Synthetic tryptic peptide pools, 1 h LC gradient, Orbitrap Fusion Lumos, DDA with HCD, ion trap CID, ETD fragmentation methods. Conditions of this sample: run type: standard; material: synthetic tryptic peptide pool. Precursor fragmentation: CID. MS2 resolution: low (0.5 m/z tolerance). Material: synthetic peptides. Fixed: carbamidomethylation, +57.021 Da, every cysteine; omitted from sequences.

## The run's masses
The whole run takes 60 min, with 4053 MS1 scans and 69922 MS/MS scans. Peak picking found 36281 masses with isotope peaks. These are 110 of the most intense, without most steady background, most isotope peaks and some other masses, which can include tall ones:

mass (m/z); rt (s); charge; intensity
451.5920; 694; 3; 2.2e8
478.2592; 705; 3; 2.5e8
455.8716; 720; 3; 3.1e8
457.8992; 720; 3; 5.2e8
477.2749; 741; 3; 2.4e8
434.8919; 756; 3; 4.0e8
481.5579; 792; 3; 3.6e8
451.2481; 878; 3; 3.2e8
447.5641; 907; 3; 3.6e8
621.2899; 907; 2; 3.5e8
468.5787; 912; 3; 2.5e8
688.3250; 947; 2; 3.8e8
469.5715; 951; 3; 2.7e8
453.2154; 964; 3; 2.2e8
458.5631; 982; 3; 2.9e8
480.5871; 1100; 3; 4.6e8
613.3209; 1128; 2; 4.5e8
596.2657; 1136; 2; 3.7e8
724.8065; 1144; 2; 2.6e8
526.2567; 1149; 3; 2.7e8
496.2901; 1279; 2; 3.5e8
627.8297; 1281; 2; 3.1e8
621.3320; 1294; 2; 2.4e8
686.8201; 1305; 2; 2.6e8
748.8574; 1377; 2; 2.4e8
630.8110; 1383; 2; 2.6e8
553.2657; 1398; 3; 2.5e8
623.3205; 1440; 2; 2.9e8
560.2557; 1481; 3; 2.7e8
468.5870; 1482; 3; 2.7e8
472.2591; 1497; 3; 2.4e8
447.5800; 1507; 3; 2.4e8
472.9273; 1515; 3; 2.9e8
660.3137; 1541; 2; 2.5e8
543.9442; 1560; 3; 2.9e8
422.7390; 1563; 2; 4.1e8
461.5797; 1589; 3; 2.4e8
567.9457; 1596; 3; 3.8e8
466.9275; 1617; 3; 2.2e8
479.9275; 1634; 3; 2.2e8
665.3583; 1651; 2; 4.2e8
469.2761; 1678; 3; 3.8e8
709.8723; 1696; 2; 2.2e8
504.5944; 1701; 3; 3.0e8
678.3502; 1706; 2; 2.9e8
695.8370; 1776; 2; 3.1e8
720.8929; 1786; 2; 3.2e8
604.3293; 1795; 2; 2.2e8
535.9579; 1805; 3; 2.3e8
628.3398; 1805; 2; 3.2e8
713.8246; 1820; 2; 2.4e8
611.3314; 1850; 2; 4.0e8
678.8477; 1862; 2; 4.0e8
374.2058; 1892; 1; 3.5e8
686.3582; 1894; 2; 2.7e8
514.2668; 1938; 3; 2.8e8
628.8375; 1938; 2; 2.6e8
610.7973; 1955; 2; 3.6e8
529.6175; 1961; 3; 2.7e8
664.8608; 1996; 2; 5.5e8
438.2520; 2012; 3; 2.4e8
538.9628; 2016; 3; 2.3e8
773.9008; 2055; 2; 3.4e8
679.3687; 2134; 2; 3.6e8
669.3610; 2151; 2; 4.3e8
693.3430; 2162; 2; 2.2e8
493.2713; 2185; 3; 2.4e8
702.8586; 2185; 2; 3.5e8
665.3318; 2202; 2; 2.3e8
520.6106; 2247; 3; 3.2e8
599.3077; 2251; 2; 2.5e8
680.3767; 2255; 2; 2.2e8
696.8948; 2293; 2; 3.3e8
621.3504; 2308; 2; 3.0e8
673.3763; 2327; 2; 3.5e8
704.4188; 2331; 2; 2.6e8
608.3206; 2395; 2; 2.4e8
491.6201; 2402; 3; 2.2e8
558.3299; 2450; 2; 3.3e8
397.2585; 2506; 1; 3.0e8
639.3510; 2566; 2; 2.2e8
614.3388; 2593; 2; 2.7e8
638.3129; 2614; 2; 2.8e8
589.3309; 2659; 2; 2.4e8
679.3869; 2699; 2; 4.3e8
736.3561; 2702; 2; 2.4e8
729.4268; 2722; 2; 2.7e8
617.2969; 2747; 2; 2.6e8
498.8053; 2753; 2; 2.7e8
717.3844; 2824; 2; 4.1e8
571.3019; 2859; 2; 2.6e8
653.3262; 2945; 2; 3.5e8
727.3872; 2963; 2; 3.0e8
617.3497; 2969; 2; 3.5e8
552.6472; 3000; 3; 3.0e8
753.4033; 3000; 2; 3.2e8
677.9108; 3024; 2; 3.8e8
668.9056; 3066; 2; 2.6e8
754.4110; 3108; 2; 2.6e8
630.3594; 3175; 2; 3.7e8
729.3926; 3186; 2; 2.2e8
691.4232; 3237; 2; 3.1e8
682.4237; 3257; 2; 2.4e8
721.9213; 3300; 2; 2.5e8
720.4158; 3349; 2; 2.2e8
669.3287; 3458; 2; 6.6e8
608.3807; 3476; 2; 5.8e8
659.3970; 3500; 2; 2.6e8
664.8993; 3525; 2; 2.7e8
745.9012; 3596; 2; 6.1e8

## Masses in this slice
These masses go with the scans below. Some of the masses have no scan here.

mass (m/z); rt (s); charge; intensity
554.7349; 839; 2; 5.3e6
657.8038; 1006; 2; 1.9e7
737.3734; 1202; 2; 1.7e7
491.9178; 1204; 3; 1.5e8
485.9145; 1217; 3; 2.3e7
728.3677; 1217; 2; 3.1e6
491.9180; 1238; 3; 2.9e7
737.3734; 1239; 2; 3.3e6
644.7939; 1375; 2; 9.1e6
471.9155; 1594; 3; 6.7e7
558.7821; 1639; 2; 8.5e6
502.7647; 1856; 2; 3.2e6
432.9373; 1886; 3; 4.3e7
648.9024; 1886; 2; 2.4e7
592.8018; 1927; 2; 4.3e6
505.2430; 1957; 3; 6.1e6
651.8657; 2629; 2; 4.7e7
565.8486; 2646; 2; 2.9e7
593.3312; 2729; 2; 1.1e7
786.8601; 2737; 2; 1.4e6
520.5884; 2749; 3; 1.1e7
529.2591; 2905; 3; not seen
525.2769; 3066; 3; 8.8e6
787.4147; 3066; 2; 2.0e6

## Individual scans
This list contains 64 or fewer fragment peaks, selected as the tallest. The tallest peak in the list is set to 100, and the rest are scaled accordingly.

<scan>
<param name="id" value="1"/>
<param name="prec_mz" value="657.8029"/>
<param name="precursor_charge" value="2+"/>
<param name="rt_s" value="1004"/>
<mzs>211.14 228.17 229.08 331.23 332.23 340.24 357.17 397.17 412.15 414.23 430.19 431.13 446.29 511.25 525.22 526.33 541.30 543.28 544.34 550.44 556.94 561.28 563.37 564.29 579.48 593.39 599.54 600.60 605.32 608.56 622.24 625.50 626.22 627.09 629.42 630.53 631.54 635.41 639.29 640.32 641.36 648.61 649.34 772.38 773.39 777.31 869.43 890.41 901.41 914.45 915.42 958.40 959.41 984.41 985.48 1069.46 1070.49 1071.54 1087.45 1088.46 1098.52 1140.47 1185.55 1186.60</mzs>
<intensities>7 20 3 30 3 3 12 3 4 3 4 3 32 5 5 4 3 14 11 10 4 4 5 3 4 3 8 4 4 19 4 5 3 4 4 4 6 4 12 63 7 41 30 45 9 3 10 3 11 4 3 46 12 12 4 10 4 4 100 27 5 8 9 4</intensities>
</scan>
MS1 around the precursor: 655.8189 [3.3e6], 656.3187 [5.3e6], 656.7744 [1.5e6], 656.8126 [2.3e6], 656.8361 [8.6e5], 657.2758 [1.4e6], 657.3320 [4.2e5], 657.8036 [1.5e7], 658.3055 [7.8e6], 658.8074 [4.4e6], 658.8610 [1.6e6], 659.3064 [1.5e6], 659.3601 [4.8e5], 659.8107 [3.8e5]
First choice: VQEGENPDDGVR, 0.99
Annotation:
  211.14 b2-NH3
  228.17 b2
  331.23 y3
  340.24 b3-NH3
  357.17 b3
  397.17 b4-NH3
  414.23 b4
  446.29 y4
  525.22 b5-H2O
  543.28 b5
  561.28 y5
  608.56 y11^2+
  639.29 b6-H2O
  640.32 b6-NH3 or y6-H2O
  648.61 parent-H2O^2+
  772.38 y7
  773.39 y7 isotope
  869.43 b8
  901.41 y8
  958.40 y9
  959.41 y9 isotope
  984.41 b9
  985.48 b9 isotope
  1069.46 y10-H2O
  1087.45 y10
  1088.46 y10 isotope
  1140.47 b11

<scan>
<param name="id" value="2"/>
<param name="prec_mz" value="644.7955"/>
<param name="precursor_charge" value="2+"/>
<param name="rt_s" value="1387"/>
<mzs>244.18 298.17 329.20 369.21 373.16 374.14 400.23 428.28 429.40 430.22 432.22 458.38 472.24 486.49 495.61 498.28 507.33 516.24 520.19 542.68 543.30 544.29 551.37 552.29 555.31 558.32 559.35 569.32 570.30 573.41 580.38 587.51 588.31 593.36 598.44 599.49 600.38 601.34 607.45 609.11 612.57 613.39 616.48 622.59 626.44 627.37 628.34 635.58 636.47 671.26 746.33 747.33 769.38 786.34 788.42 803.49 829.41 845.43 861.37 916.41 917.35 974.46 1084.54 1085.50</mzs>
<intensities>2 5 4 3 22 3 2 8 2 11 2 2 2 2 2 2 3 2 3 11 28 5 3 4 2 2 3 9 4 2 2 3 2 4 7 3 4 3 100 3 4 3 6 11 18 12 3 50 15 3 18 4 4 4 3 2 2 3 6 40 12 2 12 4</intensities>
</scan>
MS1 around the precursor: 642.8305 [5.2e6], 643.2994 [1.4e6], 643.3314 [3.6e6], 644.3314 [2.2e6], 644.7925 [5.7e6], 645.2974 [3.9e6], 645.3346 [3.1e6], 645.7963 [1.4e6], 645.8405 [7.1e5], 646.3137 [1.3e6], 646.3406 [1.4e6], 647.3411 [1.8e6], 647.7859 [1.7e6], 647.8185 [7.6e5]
First choice: KADLDPEM(ox)PAEG, 0.99
Annotation:
  298.17 b3-NH3
  373.16 y4
  374.14 y4 isotope
  400.23 a4
  428.28 b4
  429.40 b4 isotope
  520.19 y5
  542.68 b10^2+
  543.30 b5
  544.29 b5 isotope
  607.45 b11^2+
  635.58 parent-H2O^2+
  746.33 y7
  747.33 y7 isotope
  769.38 b7
  861.37 y8
  916.41 b8
  917.35 b8 isotope
  974.46 y9
  1084.54 b10
  1085.50 b10 isotope

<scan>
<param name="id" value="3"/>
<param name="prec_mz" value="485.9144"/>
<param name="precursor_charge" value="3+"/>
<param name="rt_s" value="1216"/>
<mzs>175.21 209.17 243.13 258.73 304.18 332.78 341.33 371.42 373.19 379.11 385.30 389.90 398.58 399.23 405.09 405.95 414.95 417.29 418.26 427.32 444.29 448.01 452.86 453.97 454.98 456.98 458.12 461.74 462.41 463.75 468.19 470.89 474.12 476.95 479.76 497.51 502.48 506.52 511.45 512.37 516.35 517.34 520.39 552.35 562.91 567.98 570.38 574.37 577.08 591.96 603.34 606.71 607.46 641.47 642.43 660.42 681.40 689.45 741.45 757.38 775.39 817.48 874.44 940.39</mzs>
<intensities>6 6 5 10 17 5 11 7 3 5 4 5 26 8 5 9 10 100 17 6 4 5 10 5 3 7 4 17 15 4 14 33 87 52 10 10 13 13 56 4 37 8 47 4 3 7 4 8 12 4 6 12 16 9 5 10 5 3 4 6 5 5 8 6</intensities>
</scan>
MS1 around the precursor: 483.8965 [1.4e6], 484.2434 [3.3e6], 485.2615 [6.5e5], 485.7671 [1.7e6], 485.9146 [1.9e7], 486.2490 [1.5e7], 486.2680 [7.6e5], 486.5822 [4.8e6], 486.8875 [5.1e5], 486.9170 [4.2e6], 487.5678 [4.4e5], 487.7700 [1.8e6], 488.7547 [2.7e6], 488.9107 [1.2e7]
First choice: LRDGQE(-h2o)DGSVIER, 0.40; or LRD(-h2o)GQEDGSVIER, 0.40; or LRDGQED(-h2o)GSVIER, 0.05
Annotation for the leading candidate:
  175.21 y1
  258.73 y4^2+
  304.18 y2
  341.33 b6^2+
  385.30 b3
  398.58 b7^2+
  417.29 y3
  418.26 y3 isotope
  427.32 b8^2+
  461.74 b9-H2O^2+
  470.89 b9^2+
  511.45 b10-H2O^2+
  516.35 y4
  517.34 y4 isotope
  520.39 b10^2+
  552.35 b5-H2O
  570.38 b5
  577.08 b11^2+
  603.34 y5
  641.47 b12^2+
  660.42 y6
  681.40 b6
  775.39 y7
  940.39 b9

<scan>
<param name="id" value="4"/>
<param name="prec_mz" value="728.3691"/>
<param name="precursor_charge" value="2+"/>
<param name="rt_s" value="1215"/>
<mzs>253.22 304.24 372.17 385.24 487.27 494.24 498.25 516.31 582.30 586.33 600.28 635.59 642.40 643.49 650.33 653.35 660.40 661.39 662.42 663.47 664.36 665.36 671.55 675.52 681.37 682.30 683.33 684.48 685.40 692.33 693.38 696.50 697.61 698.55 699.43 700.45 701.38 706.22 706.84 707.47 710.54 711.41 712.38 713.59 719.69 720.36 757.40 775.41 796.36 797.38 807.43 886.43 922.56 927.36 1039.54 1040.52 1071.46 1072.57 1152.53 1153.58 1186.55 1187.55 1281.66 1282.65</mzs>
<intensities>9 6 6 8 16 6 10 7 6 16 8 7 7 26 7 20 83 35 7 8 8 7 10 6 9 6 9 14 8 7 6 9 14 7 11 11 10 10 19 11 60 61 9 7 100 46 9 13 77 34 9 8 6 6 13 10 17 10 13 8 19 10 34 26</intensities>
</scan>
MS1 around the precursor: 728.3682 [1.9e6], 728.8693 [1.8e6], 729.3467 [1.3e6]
First choice: LRDGQE(-h2o)DGSVIER, 0.70; or LRDGQED(-h2o)GSVIER, 0.15
Annotation for the leading candidate:
  253.22 b2-NH3
  304.24 y2
  385.24 b3
  498.25 y4-H2O
  516.31 y4
  586.33 y5-NH3
  642.40 y6-H2O
  653.35 a6
  660.40 y6
  661.39 y6 isotope
  664.36 b6-NH3
  681.37 b6
  719.69 parent-H2O^2+
  757.40 y7-H2O
  775.41 y7
  796.36 b7
  797.38 b7 isotope
  886.43 y8
  922.56 b9-H2O
  1039.54 b10
  1040.52 b10 isotope
  1071.46 y10
  1072.57 y10 isotope
  1152.53 b11
  1153.58 b11 isotope
  1186.55 y11
  1187.55 y11 isotope
  1281.66 b12
  1282.65 b12 isotope

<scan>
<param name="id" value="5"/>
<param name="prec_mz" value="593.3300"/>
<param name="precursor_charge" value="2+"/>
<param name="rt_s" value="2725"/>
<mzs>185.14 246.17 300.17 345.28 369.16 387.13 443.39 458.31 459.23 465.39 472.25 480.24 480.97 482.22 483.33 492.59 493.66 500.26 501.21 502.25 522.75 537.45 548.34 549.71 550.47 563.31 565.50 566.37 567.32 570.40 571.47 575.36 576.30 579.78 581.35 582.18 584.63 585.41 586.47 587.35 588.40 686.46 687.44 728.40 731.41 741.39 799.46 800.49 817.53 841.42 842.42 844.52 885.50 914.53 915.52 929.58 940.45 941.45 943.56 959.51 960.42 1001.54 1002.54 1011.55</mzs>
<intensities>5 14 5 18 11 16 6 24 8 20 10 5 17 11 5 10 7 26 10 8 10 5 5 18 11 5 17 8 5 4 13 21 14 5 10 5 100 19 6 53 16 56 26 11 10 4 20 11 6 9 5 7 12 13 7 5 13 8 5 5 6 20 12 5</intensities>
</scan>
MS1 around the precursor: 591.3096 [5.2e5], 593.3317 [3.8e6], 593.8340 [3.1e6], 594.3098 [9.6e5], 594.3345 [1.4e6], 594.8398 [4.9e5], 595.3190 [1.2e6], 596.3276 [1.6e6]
First choice: SPSDLVELVAR, 0.99
Annotation:
  185.14 b2
  246.17 y2
  345.28 y3
  369.16 b4-H2O
  387.13 b4
  458.31 y4
  459.23 y4 isotope
  472.25 a5
  500.26 b5
  501.21 b5 isotope
  549.71 y10^2+
  570.40 y5-NH3
  581.35 b6-H2O
  582.18 b6-H2O isotope
  584.63 parent-H2O^2+
  587.35 y5
  588.40 y5 isotope
  686.46 y6
  687.44 y6 isotope
  728.40 b7
  799.46 y7
  800.49 y7 isotope
  841.42 b8
  842.42 b8 isotope
  914.53 y8
  915.52 y8 isotope
  940.45 b9
  941.45 b9 isotope
  1001.54 y9
  1002.54 y9 isotope
  1011.55 b10

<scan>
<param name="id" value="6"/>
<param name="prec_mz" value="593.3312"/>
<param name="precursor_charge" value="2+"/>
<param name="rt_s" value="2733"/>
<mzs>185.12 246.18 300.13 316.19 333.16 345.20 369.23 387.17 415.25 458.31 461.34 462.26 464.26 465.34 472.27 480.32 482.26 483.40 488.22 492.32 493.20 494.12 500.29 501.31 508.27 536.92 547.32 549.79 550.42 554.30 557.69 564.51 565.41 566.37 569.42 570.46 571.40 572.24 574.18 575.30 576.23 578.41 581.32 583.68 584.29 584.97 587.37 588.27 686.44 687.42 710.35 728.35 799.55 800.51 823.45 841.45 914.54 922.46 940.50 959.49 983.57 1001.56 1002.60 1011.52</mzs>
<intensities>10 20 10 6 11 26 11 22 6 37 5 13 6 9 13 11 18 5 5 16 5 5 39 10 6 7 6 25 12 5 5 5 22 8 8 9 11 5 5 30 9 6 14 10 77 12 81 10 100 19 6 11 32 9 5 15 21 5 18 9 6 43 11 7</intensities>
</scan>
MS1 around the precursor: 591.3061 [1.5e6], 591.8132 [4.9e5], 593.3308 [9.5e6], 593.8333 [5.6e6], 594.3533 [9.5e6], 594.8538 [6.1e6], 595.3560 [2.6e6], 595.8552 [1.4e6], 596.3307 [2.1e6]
The same precursor as scan 5 and at about the same time. The peaks in common include that scan's y3, y4, y5, y6, y7, y8, y9 and y10^2+.
First choice: SPSDLVELVAR, 0.99
Annotation:
  185.12 b2
  246.18 y2
  345.20 y3
  369.23 b4-H2O
  387.17 b4
  458.31 y4
  472.27 a5
  482.26 b5-H2O
  483.40 b5-H2O isotope
  500.29 b5
  549.79 y10^2+
  569.42 y5-H2O
  581.32 b6-H2O
  584.29 parent-H2O^2+
  587.37 y5
  588.27 y5 isotope
  686.44 y6
  687.42 y6 isotope
  710.35 b7-H2O
  728.35 b7
  799.55 y7
  800.51 y7 isotope
  823.45 b8-H2O
  841.45 b8
  914.54 y8
  922.46 b9-H2O
  940.50 b9
  1001.56 y9
  1002.60 y9 isotope
  1011.52 b10

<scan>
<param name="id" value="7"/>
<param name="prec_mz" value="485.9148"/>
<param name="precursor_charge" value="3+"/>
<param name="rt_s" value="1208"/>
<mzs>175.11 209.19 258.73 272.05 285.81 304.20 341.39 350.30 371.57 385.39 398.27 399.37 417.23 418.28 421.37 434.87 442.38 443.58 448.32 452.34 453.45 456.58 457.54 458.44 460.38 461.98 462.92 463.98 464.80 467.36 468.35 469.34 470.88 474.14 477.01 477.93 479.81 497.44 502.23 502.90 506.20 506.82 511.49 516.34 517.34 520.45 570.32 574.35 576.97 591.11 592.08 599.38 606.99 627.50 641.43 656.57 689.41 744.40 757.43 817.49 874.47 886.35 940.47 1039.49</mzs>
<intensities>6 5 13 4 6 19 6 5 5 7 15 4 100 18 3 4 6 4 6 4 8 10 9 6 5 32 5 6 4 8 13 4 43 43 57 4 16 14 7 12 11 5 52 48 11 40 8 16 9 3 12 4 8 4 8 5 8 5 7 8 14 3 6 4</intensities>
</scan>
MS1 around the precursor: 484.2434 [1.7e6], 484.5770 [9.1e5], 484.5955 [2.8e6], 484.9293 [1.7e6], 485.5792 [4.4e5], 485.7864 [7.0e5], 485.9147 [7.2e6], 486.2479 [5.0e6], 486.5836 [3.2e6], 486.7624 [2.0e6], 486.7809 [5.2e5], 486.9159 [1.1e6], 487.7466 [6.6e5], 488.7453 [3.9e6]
First choice: LRDGQED(-h2o)GSVIER, 0.65; or LRDGQEDGS(-h2o)VIER, 0.15; or LRDGQE(-h2o)DGSVIER, 0.10
Annotation for the leading candidate:
  175.11 y1
  209.19 y3^2+
  258.73 y4^2+
  304.20 y2
  350.30 b6^2+
  385.39 b3
  417.23 y3
  418.28 y3 isotope
  442.38 b4
  461.98 b9-H2O^2+
  470.88 b9^2+
  511.49 b10-H2O^2+
  516.34 y4
  517.34 y4 isotope
  520.45 b10^2+
  570.32 b5
  576.97 b11^2+
  641.43 b12^2+
  757.43 y7
  886.35 y8
  940.47 b9
  1039.49 b10

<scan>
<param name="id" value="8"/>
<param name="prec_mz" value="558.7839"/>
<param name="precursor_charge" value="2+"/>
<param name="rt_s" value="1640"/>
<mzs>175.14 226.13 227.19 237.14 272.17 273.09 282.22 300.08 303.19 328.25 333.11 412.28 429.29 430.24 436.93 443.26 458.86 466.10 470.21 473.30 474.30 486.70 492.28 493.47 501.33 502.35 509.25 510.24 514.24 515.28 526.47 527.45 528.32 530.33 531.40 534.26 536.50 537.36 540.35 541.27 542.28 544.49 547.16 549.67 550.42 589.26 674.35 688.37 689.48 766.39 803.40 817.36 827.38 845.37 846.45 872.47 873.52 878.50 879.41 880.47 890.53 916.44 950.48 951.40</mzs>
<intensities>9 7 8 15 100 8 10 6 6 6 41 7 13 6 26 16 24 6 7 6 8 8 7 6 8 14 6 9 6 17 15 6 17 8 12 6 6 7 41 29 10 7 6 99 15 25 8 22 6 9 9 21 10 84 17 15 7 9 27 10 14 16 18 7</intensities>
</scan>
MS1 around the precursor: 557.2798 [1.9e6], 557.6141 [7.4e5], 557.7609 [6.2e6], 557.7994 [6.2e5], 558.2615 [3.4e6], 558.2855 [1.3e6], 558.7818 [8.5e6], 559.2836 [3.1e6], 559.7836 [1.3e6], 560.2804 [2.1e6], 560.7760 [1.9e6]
First choice: ISVEVDSDPR, 0.99
Annotation:
  175.14 y1
  272.17 y2 or a3
  282.22 b3-H2O
  300.08 b3
  429.29 b4
  458.86 y8^2+
  474.30 y4
  502.35 y9^2+
  510.24 b5-H2O
  528.32 b5
  549.67 parent-H2O^2+
  589.26 y5
  688.37 y6
  689.48 y6 isotope
  817.36 y7
  827.38 b8-H2O
  845.37 b8
  846.45 b8 isotope
  916.44 y8

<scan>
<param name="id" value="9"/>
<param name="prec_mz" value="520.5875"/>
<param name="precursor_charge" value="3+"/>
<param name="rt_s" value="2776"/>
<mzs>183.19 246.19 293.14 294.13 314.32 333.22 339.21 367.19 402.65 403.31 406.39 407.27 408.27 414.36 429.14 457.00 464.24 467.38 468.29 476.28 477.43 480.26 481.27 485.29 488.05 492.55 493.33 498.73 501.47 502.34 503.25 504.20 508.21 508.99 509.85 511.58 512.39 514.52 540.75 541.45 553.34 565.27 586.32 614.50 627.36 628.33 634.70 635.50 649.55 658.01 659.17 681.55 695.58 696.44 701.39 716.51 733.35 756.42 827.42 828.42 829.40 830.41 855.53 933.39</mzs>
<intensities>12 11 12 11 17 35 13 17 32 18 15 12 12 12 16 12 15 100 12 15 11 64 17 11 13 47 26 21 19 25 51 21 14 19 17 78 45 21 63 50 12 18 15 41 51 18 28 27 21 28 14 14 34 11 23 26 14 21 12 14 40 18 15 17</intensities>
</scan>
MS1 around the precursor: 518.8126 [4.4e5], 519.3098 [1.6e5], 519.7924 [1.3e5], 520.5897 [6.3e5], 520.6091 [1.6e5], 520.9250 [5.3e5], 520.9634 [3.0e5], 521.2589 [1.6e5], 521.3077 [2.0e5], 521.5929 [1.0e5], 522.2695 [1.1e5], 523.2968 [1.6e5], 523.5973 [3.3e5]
First choice: HHPDVFAEFFSAR, 0.99
Annotation:
  246.19 y2
  314.32 y5^2+
  333.22 y3
  367.19 b6^2+
  402.65 b7^2+
  414.36 y7^2+
  467.38 b8^2+
  480.26 y4
  481.27 y4 isotope
  488.05 y8^2+
  540.75 b9^2+
  586.32 b5
  614.50 b10^2+
  627.36 y5
  628.33 y5 isotope
  658.01 b11^2+
  733.35 b6
  756.42 y6
  827.42 y7
  933.39 b8

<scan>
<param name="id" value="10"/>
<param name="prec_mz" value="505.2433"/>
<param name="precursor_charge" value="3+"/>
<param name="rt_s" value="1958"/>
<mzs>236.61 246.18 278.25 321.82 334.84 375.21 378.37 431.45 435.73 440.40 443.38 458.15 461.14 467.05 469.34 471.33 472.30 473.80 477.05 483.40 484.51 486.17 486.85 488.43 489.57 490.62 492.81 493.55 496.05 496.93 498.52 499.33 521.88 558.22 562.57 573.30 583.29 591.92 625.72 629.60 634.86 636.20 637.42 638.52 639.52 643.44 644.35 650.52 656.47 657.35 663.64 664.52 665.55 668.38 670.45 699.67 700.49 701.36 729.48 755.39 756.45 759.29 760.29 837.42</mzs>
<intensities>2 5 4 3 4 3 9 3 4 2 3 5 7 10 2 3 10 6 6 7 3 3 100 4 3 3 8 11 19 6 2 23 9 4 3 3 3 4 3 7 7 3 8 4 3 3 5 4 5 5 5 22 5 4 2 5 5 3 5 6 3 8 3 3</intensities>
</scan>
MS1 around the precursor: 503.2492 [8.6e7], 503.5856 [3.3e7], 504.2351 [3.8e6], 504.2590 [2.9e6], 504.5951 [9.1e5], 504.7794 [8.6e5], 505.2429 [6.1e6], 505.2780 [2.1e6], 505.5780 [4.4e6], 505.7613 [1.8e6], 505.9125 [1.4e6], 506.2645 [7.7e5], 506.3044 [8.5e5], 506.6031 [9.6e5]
First choice: DRGEWDSLT(-h2o)PEAR, 0.45; or DRGEWDS(-h2o)LTPEAR, 0.40
Annotation for the leading candidate:
  246.18 y2
  375.21 y3
  378.37 y7^2+
  435.73 y8^2+
  458.15 b4
  467.05 y12^3+
  472.30 y4
  499.33 parent-H2O^3+
  521.88 b9^2+
  644.35 b5
  668.38 y6
  755.39 y7
  756.45 y7 isotope
  759.29 b6
  760.29 b6 isotope

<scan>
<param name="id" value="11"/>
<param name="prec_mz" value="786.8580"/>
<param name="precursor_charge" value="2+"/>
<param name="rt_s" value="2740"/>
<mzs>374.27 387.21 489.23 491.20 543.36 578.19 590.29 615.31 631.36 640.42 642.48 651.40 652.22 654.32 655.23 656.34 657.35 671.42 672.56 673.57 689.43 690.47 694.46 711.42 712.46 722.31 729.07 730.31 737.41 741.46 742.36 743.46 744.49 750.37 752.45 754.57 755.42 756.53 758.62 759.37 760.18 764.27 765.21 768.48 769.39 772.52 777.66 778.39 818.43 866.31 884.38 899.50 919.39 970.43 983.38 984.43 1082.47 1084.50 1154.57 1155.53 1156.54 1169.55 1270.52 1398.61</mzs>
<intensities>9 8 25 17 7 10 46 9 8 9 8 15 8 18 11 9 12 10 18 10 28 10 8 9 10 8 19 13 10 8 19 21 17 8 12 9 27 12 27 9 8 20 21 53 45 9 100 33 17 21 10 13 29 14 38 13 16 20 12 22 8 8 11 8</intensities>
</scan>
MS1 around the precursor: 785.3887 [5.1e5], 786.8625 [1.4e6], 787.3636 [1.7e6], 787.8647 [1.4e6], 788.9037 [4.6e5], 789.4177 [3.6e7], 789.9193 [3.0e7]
First choice: (pyro)-QTMFYTEVTDAQR, 0.99
Annotation:
  374.27 y3
  489.23 y4
  491.20 b4
  590.29 y5
  615.31 y10^2+
  654.32 b5
  689.43 y6
  690.47 y6 isotope
  722.31 y12-H2O^2+
  755.42 b6
  756.53 b6 isotope
  777.66 parent-H2O^2+
  818.43 y7
  866.31 b7-H2O
  884.38 b7
  919.39 y8
  983.38 b8
  984.43 b8 isotope
  1082.47 y9
  1084.50 b9
  1270.52 b11
  1398.61 b12

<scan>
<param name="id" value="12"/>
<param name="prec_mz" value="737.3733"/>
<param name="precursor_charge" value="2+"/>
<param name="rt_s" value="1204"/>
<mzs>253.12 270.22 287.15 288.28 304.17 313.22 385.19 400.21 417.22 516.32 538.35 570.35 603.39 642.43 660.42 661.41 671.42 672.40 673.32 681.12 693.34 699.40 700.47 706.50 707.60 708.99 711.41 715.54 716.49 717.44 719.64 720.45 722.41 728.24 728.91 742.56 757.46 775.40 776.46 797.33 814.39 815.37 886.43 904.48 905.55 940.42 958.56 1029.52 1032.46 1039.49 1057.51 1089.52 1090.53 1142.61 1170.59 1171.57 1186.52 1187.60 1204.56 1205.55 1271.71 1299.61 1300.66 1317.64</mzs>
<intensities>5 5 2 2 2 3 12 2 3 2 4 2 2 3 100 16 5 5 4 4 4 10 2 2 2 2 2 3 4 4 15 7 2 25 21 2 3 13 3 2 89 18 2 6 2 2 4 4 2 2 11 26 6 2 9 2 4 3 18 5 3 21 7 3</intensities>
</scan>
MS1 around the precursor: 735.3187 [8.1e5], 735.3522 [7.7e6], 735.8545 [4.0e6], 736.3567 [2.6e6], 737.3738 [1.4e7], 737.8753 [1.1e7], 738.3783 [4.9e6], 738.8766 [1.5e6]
First choice: LRDGQEDGSVIER, 0.99
Annotation:
  253.12 b2-NH3
  270.22 b2
  287.15 y2-NH3
  304.17 y2
  385.19 b3
  400.21 y3-NH3
  417.22 y3
  516.32 y4
  570.35 b5
  603.39 y5
  642.43 y6-H2O
  660.42 y6
  661.41 y6 isotope
  671.42 a6
  699.40 b6
  700.47 b6 isotope
  728.24 parent-H2O^2+
  757.46 y7-H2O
  775.40 y7
  776.46 y7 isotope
  797.33 b7-NH3
  814.39 b7
  815.37 b7 isotope
  886.43 y8-H2O
  904.48 y8
  905.55 y8 isotope
  940.42 b9-H2O
  958.56 b9
  1029.52 a10
  1039.49 b10-H2O
  1057.51 b10
  1089.52 y10
  1090.53 y10 isotope
  1170.59 b11
  1171.57 b11 isotope
  1186.52 y11-H2O
  1204.56 y11
  1205.55 y11 isotope
  1271.71 a12
  1299.61 b12
  1300.66 b12 isotope

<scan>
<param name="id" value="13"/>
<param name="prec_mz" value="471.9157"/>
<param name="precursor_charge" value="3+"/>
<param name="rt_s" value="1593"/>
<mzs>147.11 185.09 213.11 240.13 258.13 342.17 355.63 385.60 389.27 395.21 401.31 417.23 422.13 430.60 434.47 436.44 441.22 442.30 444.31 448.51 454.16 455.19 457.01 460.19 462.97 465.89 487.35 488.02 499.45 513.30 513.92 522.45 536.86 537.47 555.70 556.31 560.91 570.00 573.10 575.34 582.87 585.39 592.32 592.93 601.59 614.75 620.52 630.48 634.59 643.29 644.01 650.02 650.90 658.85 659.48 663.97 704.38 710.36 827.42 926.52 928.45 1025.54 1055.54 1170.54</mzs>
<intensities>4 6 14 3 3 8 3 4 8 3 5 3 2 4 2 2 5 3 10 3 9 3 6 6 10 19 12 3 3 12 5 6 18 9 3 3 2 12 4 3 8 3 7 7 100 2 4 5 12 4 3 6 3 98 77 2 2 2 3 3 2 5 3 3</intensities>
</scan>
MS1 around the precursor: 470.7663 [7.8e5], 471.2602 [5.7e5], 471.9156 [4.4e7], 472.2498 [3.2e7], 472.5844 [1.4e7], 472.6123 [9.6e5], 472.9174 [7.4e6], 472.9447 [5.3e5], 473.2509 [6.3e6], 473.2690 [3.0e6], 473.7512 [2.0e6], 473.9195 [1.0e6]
First choice: PDEVLREGELEK, 0.99
Annotation:
  147.11 y1
  185.09 a2
  213.11 b2
  258.13 y2-H2O
  342.17 b3
  389.27 y3
  441.22 b4
  465.89 parent-H2O^3+
  487.35 y8^2+
  513.30 b9^2+
  536.86 y9^2+
  570.00 b10^2+
  575.34 y5
  601.59 y10^2+
  634.59 b11^2+
  658.85 y11^2+
  704.38 y6
  710.36 b6
  1025.54 b9

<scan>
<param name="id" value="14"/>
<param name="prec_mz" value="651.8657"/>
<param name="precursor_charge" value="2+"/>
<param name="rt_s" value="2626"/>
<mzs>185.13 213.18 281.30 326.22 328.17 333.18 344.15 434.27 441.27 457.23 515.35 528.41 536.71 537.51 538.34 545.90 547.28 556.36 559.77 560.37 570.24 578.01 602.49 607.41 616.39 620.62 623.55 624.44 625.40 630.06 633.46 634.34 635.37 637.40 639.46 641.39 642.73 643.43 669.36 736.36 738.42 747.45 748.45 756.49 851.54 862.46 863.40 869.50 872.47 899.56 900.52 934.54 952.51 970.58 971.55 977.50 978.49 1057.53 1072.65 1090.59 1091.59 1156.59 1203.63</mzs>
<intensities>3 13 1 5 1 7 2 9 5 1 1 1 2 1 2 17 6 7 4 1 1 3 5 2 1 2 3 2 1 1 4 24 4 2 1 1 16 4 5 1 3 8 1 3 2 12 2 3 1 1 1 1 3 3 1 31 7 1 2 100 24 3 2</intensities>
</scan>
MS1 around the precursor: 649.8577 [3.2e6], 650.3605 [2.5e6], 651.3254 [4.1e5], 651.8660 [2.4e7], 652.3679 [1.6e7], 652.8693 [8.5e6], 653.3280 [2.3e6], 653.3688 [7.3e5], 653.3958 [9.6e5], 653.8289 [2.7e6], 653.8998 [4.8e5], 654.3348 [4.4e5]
First choice: VILDDLSLTGEK, 0.99
Annotation:
  185.13 a2
  213.18 b2
  326.22 b3
  333.18 y3
  434.27 y4
  441.27 b4
  538.34 b5-H2O
  545.90 y10^2+
  547.28 y5
  556.36 b5
  602.49 y11^2+
  634.34 y6
  635.37 y6 isotope
  642.73 parent-H2O^2+
  669.36 b6
  738.42 b7-H2O
  747.45 y7
  748.45 y7 isotope
  756.49 b7
  862.46 y8
  863.40 y8 isotope
  869.50 b8
  952.51 b9-H2O
  970.58 b9
  971.55 b9 isotope
  977.50 y9
  978.49 y9 isotope
  1072.65 y10-H2O
  1090.59 y10
  1091.59 y10 isotope
  1156.59 b11

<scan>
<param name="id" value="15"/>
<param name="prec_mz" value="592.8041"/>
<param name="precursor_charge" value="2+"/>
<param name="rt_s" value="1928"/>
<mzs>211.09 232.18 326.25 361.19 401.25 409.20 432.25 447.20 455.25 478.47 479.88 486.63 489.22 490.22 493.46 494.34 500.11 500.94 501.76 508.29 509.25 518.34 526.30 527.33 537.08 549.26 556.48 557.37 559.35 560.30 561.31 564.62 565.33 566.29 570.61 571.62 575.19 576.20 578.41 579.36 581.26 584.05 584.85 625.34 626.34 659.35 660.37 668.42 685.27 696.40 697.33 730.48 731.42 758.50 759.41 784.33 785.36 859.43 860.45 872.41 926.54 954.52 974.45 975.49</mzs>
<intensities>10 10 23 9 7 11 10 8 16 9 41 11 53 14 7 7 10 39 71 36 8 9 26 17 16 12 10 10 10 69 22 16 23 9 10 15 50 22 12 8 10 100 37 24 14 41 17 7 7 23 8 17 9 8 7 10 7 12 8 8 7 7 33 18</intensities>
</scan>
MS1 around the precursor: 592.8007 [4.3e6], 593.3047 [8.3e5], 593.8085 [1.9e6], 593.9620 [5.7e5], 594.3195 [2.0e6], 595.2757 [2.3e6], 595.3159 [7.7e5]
First choice: PLDEAVAGAEGR, 0.99
Annotation:
  211.09 b2
  232.18 y2
  326.25 b3
  361.19 y3
  432.25 y4
  455.25 b4
  489.22 y5
  490.22 y5 isotope
  508.29 b5-H2O
  526.30 b5
  560.30 y6
  561.31 y6 isotope
  584.05 parent-H2O^2+
  625.34 b6
  659.35 y7
  660.37 y7 isotope
  668.42 a7
  696.40 b7
  697.33 b7 isotope
  730.48 y8
  731.42 y8 isotope
  859.43 y9
  860.45 y9 isotope
  974.45 y10
  975.49 y10 isotope

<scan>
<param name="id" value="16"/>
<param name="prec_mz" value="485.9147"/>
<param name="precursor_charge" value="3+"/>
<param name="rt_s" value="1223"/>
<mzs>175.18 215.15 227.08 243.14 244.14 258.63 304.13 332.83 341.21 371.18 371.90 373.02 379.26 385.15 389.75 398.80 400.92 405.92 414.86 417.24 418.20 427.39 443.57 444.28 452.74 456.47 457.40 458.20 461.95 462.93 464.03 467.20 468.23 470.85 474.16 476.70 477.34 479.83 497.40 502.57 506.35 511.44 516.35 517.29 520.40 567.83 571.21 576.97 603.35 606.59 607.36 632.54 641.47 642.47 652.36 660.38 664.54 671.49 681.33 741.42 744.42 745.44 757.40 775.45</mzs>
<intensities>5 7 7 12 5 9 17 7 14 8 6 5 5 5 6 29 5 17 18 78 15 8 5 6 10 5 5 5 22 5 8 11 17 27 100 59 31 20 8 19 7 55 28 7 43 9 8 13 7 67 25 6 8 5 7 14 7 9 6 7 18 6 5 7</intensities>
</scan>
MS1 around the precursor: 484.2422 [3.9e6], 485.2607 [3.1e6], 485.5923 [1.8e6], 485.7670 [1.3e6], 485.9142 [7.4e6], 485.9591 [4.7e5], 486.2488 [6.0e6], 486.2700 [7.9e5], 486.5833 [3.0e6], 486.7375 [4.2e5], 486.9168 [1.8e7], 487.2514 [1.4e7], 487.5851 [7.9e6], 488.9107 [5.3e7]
First choice: LRD(-h2o)GQEDGSVIER, 0.45; or LRDGQE(-h2o)DGSVIER, 0.35
Annotation for the leading candidate:
  175.18 y1
  258.63 y4^2+
  304.13 y2
  341.21 b6^2+
  398.80 b7^2+
  417.24 y3
  418.20 y3 isotope
  427.39 b8^2+
  452.74 y8^2+
  461.95 b9-H2O^2+
  470.85 b9^2+
  511.44 b10-H2O^2+
  516.35 y4
  517.29 y4 isotope
  520.40 b10^2+
  567.83 b11-H2O^2+
  576.97 b11^2+
  603.35 y5
  641.47 b12^2+
  660.38 y6
  681.33 b6
  775.45 y7

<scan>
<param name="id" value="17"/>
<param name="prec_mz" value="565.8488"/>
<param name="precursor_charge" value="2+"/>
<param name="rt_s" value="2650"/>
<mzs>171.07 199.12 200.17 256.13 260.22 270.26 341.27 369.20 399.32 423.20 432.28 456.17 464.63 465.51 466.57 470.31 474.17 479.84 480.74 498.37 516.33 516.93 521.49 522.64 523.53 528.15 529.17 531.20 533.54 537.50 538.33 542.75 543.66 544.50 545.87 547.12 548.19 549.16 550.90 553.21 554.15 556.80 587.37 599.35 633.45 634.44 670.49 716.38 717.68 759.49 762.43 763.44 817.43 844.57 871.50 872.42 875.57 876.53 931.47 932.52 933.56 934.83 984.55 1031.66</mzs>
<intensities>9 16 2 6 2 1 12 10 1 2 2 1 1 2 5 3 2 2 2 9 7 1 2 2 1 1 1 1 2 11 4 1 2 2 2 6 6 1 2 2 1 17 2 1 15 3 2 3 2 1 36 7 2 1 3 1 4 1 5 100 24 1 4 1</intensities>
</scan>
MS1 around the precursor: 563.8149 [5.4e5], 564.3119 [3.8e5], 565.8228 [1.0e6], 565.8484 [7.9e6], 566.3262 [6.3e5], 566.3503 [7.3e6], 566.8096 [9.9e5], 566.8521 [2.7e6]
First choice: VVGIEPLYIK, 0.99
Annotation:
  171.07 a2
  199.12 b2
  256.13 b3
  260.22 y2
  341.27 a4
  369.20 b4
  423.20 y3
  470.31 a5
  498.37 b5
  516.33 y9^2+
  556.80 parent-H2O^2+
  633.45 y5
  634.44 y5 isotope
  762.43 y6
  763.44 y6 isotope
  871.50 b8
  872.42 b8 isotope
  875.57 y7
  876.53 y7 isotope
  932.52 y8
  933.56 y8 isotope
  984.55 b9

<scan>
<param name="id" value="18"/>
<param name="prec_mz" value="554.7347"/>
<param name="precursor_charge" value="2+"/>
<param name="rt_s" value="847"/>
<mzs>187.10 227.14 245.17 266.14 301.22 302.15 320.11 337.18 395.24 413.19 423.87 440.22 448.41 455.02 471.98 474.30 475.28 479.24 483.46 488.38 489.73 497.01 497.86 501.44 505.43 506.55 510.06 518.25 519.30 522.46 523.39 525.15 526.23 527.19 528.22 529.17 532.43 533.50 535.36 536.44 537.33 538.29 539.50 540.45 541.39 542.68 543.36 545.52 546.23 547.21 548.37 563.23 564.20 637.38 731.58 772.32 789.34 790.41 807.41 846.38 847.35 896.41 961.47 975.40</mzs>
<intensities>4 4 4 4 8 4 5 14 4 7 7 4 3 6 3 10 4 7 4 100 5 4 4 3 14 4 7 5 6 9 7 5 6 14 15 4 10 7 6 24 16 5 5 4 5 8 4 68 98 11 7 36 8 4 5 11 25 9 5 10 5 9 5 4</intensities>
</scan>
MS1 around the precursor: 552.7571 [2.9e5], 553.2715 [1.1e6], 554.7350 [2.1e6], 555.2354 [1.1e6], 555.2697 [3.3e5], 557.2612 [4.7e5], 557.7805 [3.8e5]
First choice: AHGAPEPEGED, 0.99
Annotation:
  245.17 y2-H2O
  266.14 b3
  320.11 y3
  337.18 b4
  488.38 b10^2+
  519.30 y10^2+
  528.22 y5-H2O
  529.17 y5-H2O isotope
  545.52 parent-H2O^2+
  546.23 y5
  547.21 y5 isotope
  563.23 b6
  564.20 b6 isotope
  772.32 y7
  789.34 b8
  790.41 b8 isotope
  846.38 b9
  847.35 b9 isotope
  975.40 b10

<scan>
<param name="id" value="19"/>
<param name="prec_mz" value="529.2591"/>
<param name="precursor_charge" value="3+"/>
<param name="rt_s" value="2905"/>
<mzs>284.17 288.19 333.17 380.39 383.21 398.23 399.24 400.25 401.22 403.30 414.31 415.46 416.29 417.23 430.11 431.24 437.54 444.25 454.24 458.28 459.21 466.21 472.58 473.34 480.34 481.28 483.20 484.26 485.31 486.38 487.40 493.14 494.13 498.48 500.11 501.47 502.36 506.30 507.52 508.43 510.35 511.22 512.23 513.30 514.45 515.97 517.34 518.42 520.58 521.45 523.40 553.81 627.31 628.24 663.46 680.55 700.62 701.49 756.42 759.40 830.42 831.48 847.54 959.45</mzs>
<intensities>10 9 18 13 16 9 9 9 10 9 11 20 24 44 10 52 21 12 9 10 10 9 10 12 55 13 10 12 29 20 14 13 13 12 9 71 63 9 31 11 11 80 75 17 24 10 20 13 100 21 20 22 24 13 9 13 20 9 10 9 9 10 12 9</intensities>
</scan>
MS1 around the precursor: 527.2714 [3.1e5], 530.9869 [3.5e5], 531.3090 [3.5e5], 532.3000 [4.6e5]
First choice: (+26)-HHPDVFAEFFSAR, 0.35
Annotation:
  333.17 y3
  380.39 b6^2+
  398.23 b3
  414.31 y7^2+
  480.34 y4 or b8^2+
  523.40 parent-H2O^3+
  553.81 b9^2+
  627.31 y5 or b10^2+
  756.42 y6
  759.40 b6
  830.42 b7
  959.45 b8

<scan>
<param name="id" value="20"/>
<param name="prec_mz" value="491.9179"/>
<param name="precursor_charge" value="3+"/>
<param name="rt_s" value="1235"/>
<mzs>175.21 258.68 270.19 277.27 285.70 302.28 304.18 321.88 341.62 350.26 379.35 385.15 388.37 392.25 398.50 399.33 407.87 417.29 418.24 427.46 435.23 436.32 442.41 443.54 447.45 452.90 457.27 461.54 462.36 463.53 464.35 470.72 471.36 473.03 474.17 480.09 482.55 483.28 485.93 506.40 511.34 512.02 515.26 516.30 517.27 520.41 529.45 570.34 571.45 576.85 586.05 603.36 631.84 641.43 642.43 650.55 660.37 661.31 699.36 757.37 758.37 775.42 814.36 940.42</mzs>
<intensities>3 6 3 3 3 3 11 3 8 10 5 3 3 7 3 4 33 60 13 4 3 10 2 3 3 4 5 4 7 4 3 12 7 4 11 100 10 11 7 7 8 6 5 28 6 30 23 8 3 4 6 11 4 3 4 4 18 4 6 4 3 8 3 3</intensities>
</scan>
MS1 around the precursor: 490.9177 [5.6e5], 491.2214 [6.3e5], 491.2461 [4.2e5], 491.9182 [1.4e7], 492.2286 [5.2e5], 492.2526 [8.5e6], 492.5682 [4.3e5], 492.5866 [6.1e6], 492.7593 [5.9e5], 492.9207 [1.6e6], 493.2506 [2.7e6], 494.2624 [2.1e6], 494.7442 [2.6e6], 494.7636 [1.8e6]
Same neutral mass as scan 12, at another charge. Shared peaks include scan 12's b6, b7, y2, y3, y4, y5, y6 and y7.
First choice: LRDGQEDGSVIER, 0.99
Annotation:
  175.21 y1
  270.19 b2
  304.18 y2
  350.26 b6^2+
  385.15 b3
  388.37 y7^2+
  407.87 b7^2+
  417.29 y3
  418.24 y3 isotope
  436.32 b8^2+
  452.90 y8^2+
  470.72 b9-H2O^2+
  480.09 b9^2+
  516.30 y4
  517.27 y4 isotope
  520.41 b10-H2O^2+
  529.45 b10^2+
  570.34 b5
  571.45 b5 isotope
  603.36 y5
  660.37 y6
  661.31 y6 isotope
  699.36 b6
  775.42 y7
  814.36 b7
  940.42 b9-H2O

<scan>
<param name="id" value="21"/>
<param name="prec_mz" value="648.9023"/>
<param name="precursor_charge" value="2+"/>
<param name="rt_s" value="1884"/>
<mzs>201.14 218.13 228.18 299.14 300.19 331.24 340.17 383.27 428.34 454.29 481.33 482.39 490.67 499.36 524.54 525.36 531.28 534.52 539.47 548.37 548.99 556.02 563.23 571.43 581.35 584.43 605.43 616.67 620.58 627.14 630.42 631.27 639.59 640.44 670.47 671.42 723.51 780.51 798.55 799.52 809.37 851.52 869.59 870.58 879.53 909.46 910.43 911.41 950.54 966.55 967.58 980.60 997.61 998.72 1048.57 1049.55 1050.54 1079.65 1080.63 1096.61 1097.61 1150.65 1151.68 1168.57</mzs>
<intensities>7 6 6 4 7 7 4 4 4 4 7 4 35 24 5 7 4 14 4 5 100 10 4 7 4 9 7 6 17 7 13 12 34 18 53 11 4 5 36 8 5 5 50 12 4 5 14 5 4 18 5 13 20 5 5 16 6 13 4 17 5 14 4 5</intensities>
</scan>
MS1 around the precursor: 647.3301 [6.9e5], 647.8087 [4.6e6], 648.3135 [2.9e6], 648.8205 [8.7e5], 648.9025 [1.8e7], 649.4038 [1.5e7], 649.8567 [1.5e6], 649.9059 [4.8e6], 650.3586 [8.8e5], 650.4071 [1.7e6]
First choice: SIVQAKPLEIAK, 0.99
Annotation:
  218.13 y2
  300.19 b3
  331.24 y3
  428.34 b4
  481.33 b5-H2O
  499.36 b5 or y9^2+
  548.99 y10^2+
  605.43 y11^2+
  639.59 parent-H2O^2+
  670.47 y6
  671.42 y6 isotope
  780.51 y7-H2O
  798.55 y7
  799.52 y7 isotope
  851.52 y8-H2O
  869.59 y8
  870.58 y8 isotope
  966.55 b9
  967.58 b9 isotope
  980.60 y9-NH3
  997.61 y9
  998.72 y9 isotope
  1079.65 b10
  1080.63 b10 isotope
  1096.61 y10
  1097.61 y10 isotope
  1150.65 b11
  1151.68 b11 isotope

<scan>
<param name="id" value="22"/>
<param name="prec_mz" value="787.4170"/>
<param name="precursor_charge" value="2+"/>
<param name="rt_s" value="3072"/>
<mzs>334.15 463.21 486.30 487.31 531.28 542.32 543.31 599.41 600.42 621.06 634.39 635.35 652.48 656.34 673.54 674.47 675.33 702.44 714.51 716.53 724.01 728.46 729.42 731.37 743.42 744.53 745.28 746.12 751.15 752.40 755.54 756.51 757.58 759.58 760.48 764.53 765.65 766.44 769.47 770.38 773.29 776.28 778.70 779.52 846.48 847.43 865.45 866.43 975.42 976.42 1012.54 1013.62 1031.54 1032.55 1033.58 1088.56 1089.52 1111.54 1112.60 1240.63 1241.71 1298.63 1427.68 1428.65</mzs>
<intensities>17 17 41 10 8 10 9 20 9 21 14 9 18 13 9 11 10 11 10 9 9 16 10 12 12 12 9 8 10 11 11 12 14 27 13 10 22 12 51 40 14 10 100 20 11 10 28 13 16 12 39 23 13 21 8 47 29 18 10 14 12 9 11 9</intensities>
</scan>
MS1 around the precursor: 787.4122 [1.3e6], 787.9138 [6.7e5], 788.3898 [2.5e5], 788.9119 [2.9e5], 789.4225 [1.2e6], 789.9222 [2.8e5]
First choice: FWEVFHELPLEK, 0.90
Annotation:
  334.15 b2
  463.21 b3
  486.30 y4
  487.31 y4 isotope
  599.41 y5
  600.42 y5 isotope
  621.06 y10^2+
  728.46 y6
  778.70 parent-H2O^2+
  846.48 b6
  865.45 y7
  866.43 y7 isotope
  975.42 b7
  976.42 b7 isotope
  1012.54 y8
  1013.62 y8 isotope
  1088.56 b8
  1089.52 b8 isotope
  1111.54 y9
  1112.60 y9 isotope
  1240.63 y10
  1241.71 y10 isotope
  1298.63 b10
  1427.68 b11
  1428.65 b11 isotope

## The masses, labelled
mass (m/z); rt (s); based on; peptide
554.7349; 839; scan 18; AHGAPEPEGED
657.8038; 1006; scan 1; VQEGENPDDGVR
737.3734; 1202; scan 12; LRDGQEDGSVIER
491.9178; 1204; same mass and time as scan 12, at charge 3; LRDGQEDGSVIER
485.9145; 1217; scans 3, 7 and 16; LRDGQED(-h2o)GSVIER (site uncertain)
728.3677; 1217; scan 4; LRDGQE(-h2o)DGSVIER (site uncertain)
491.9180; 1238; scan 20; LRDGQEDGSVIER
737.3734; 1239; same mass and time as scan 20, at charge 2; LRDGQEDGSVIER
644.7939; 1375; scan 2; KADLDPEM(ox)PAEG
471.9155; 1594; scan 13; PDEVLREGELEK
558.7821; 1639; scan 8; ISVEVDSDPR
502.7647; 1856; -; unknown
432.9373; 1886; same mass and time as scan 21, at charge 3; SIVQAKPLEIAK
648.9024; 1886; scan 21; SIVQAKPLEIAK
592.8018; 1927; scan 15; PLDEAVAGAEGR
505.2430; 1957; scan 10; DRGEWDSLT(-h2o)PEAR (site uncertain)
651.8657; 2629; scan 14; VILDDLSLTGEK
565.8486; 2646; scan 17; VVGIEPLYIK
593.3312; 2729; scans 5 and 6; SPSDLVELVAR
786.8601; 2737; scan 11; (pyro)-QTMFYTEVTDAQR
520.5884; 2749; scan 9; HHPDVFAEFFSAR
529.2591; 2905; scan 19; (+26)-HHPDVFAEFFSAR (only a guess)
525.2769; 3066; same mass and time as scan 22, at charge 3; FWEVFHELPLEK
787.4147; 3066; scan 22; FWEVFHELPLEK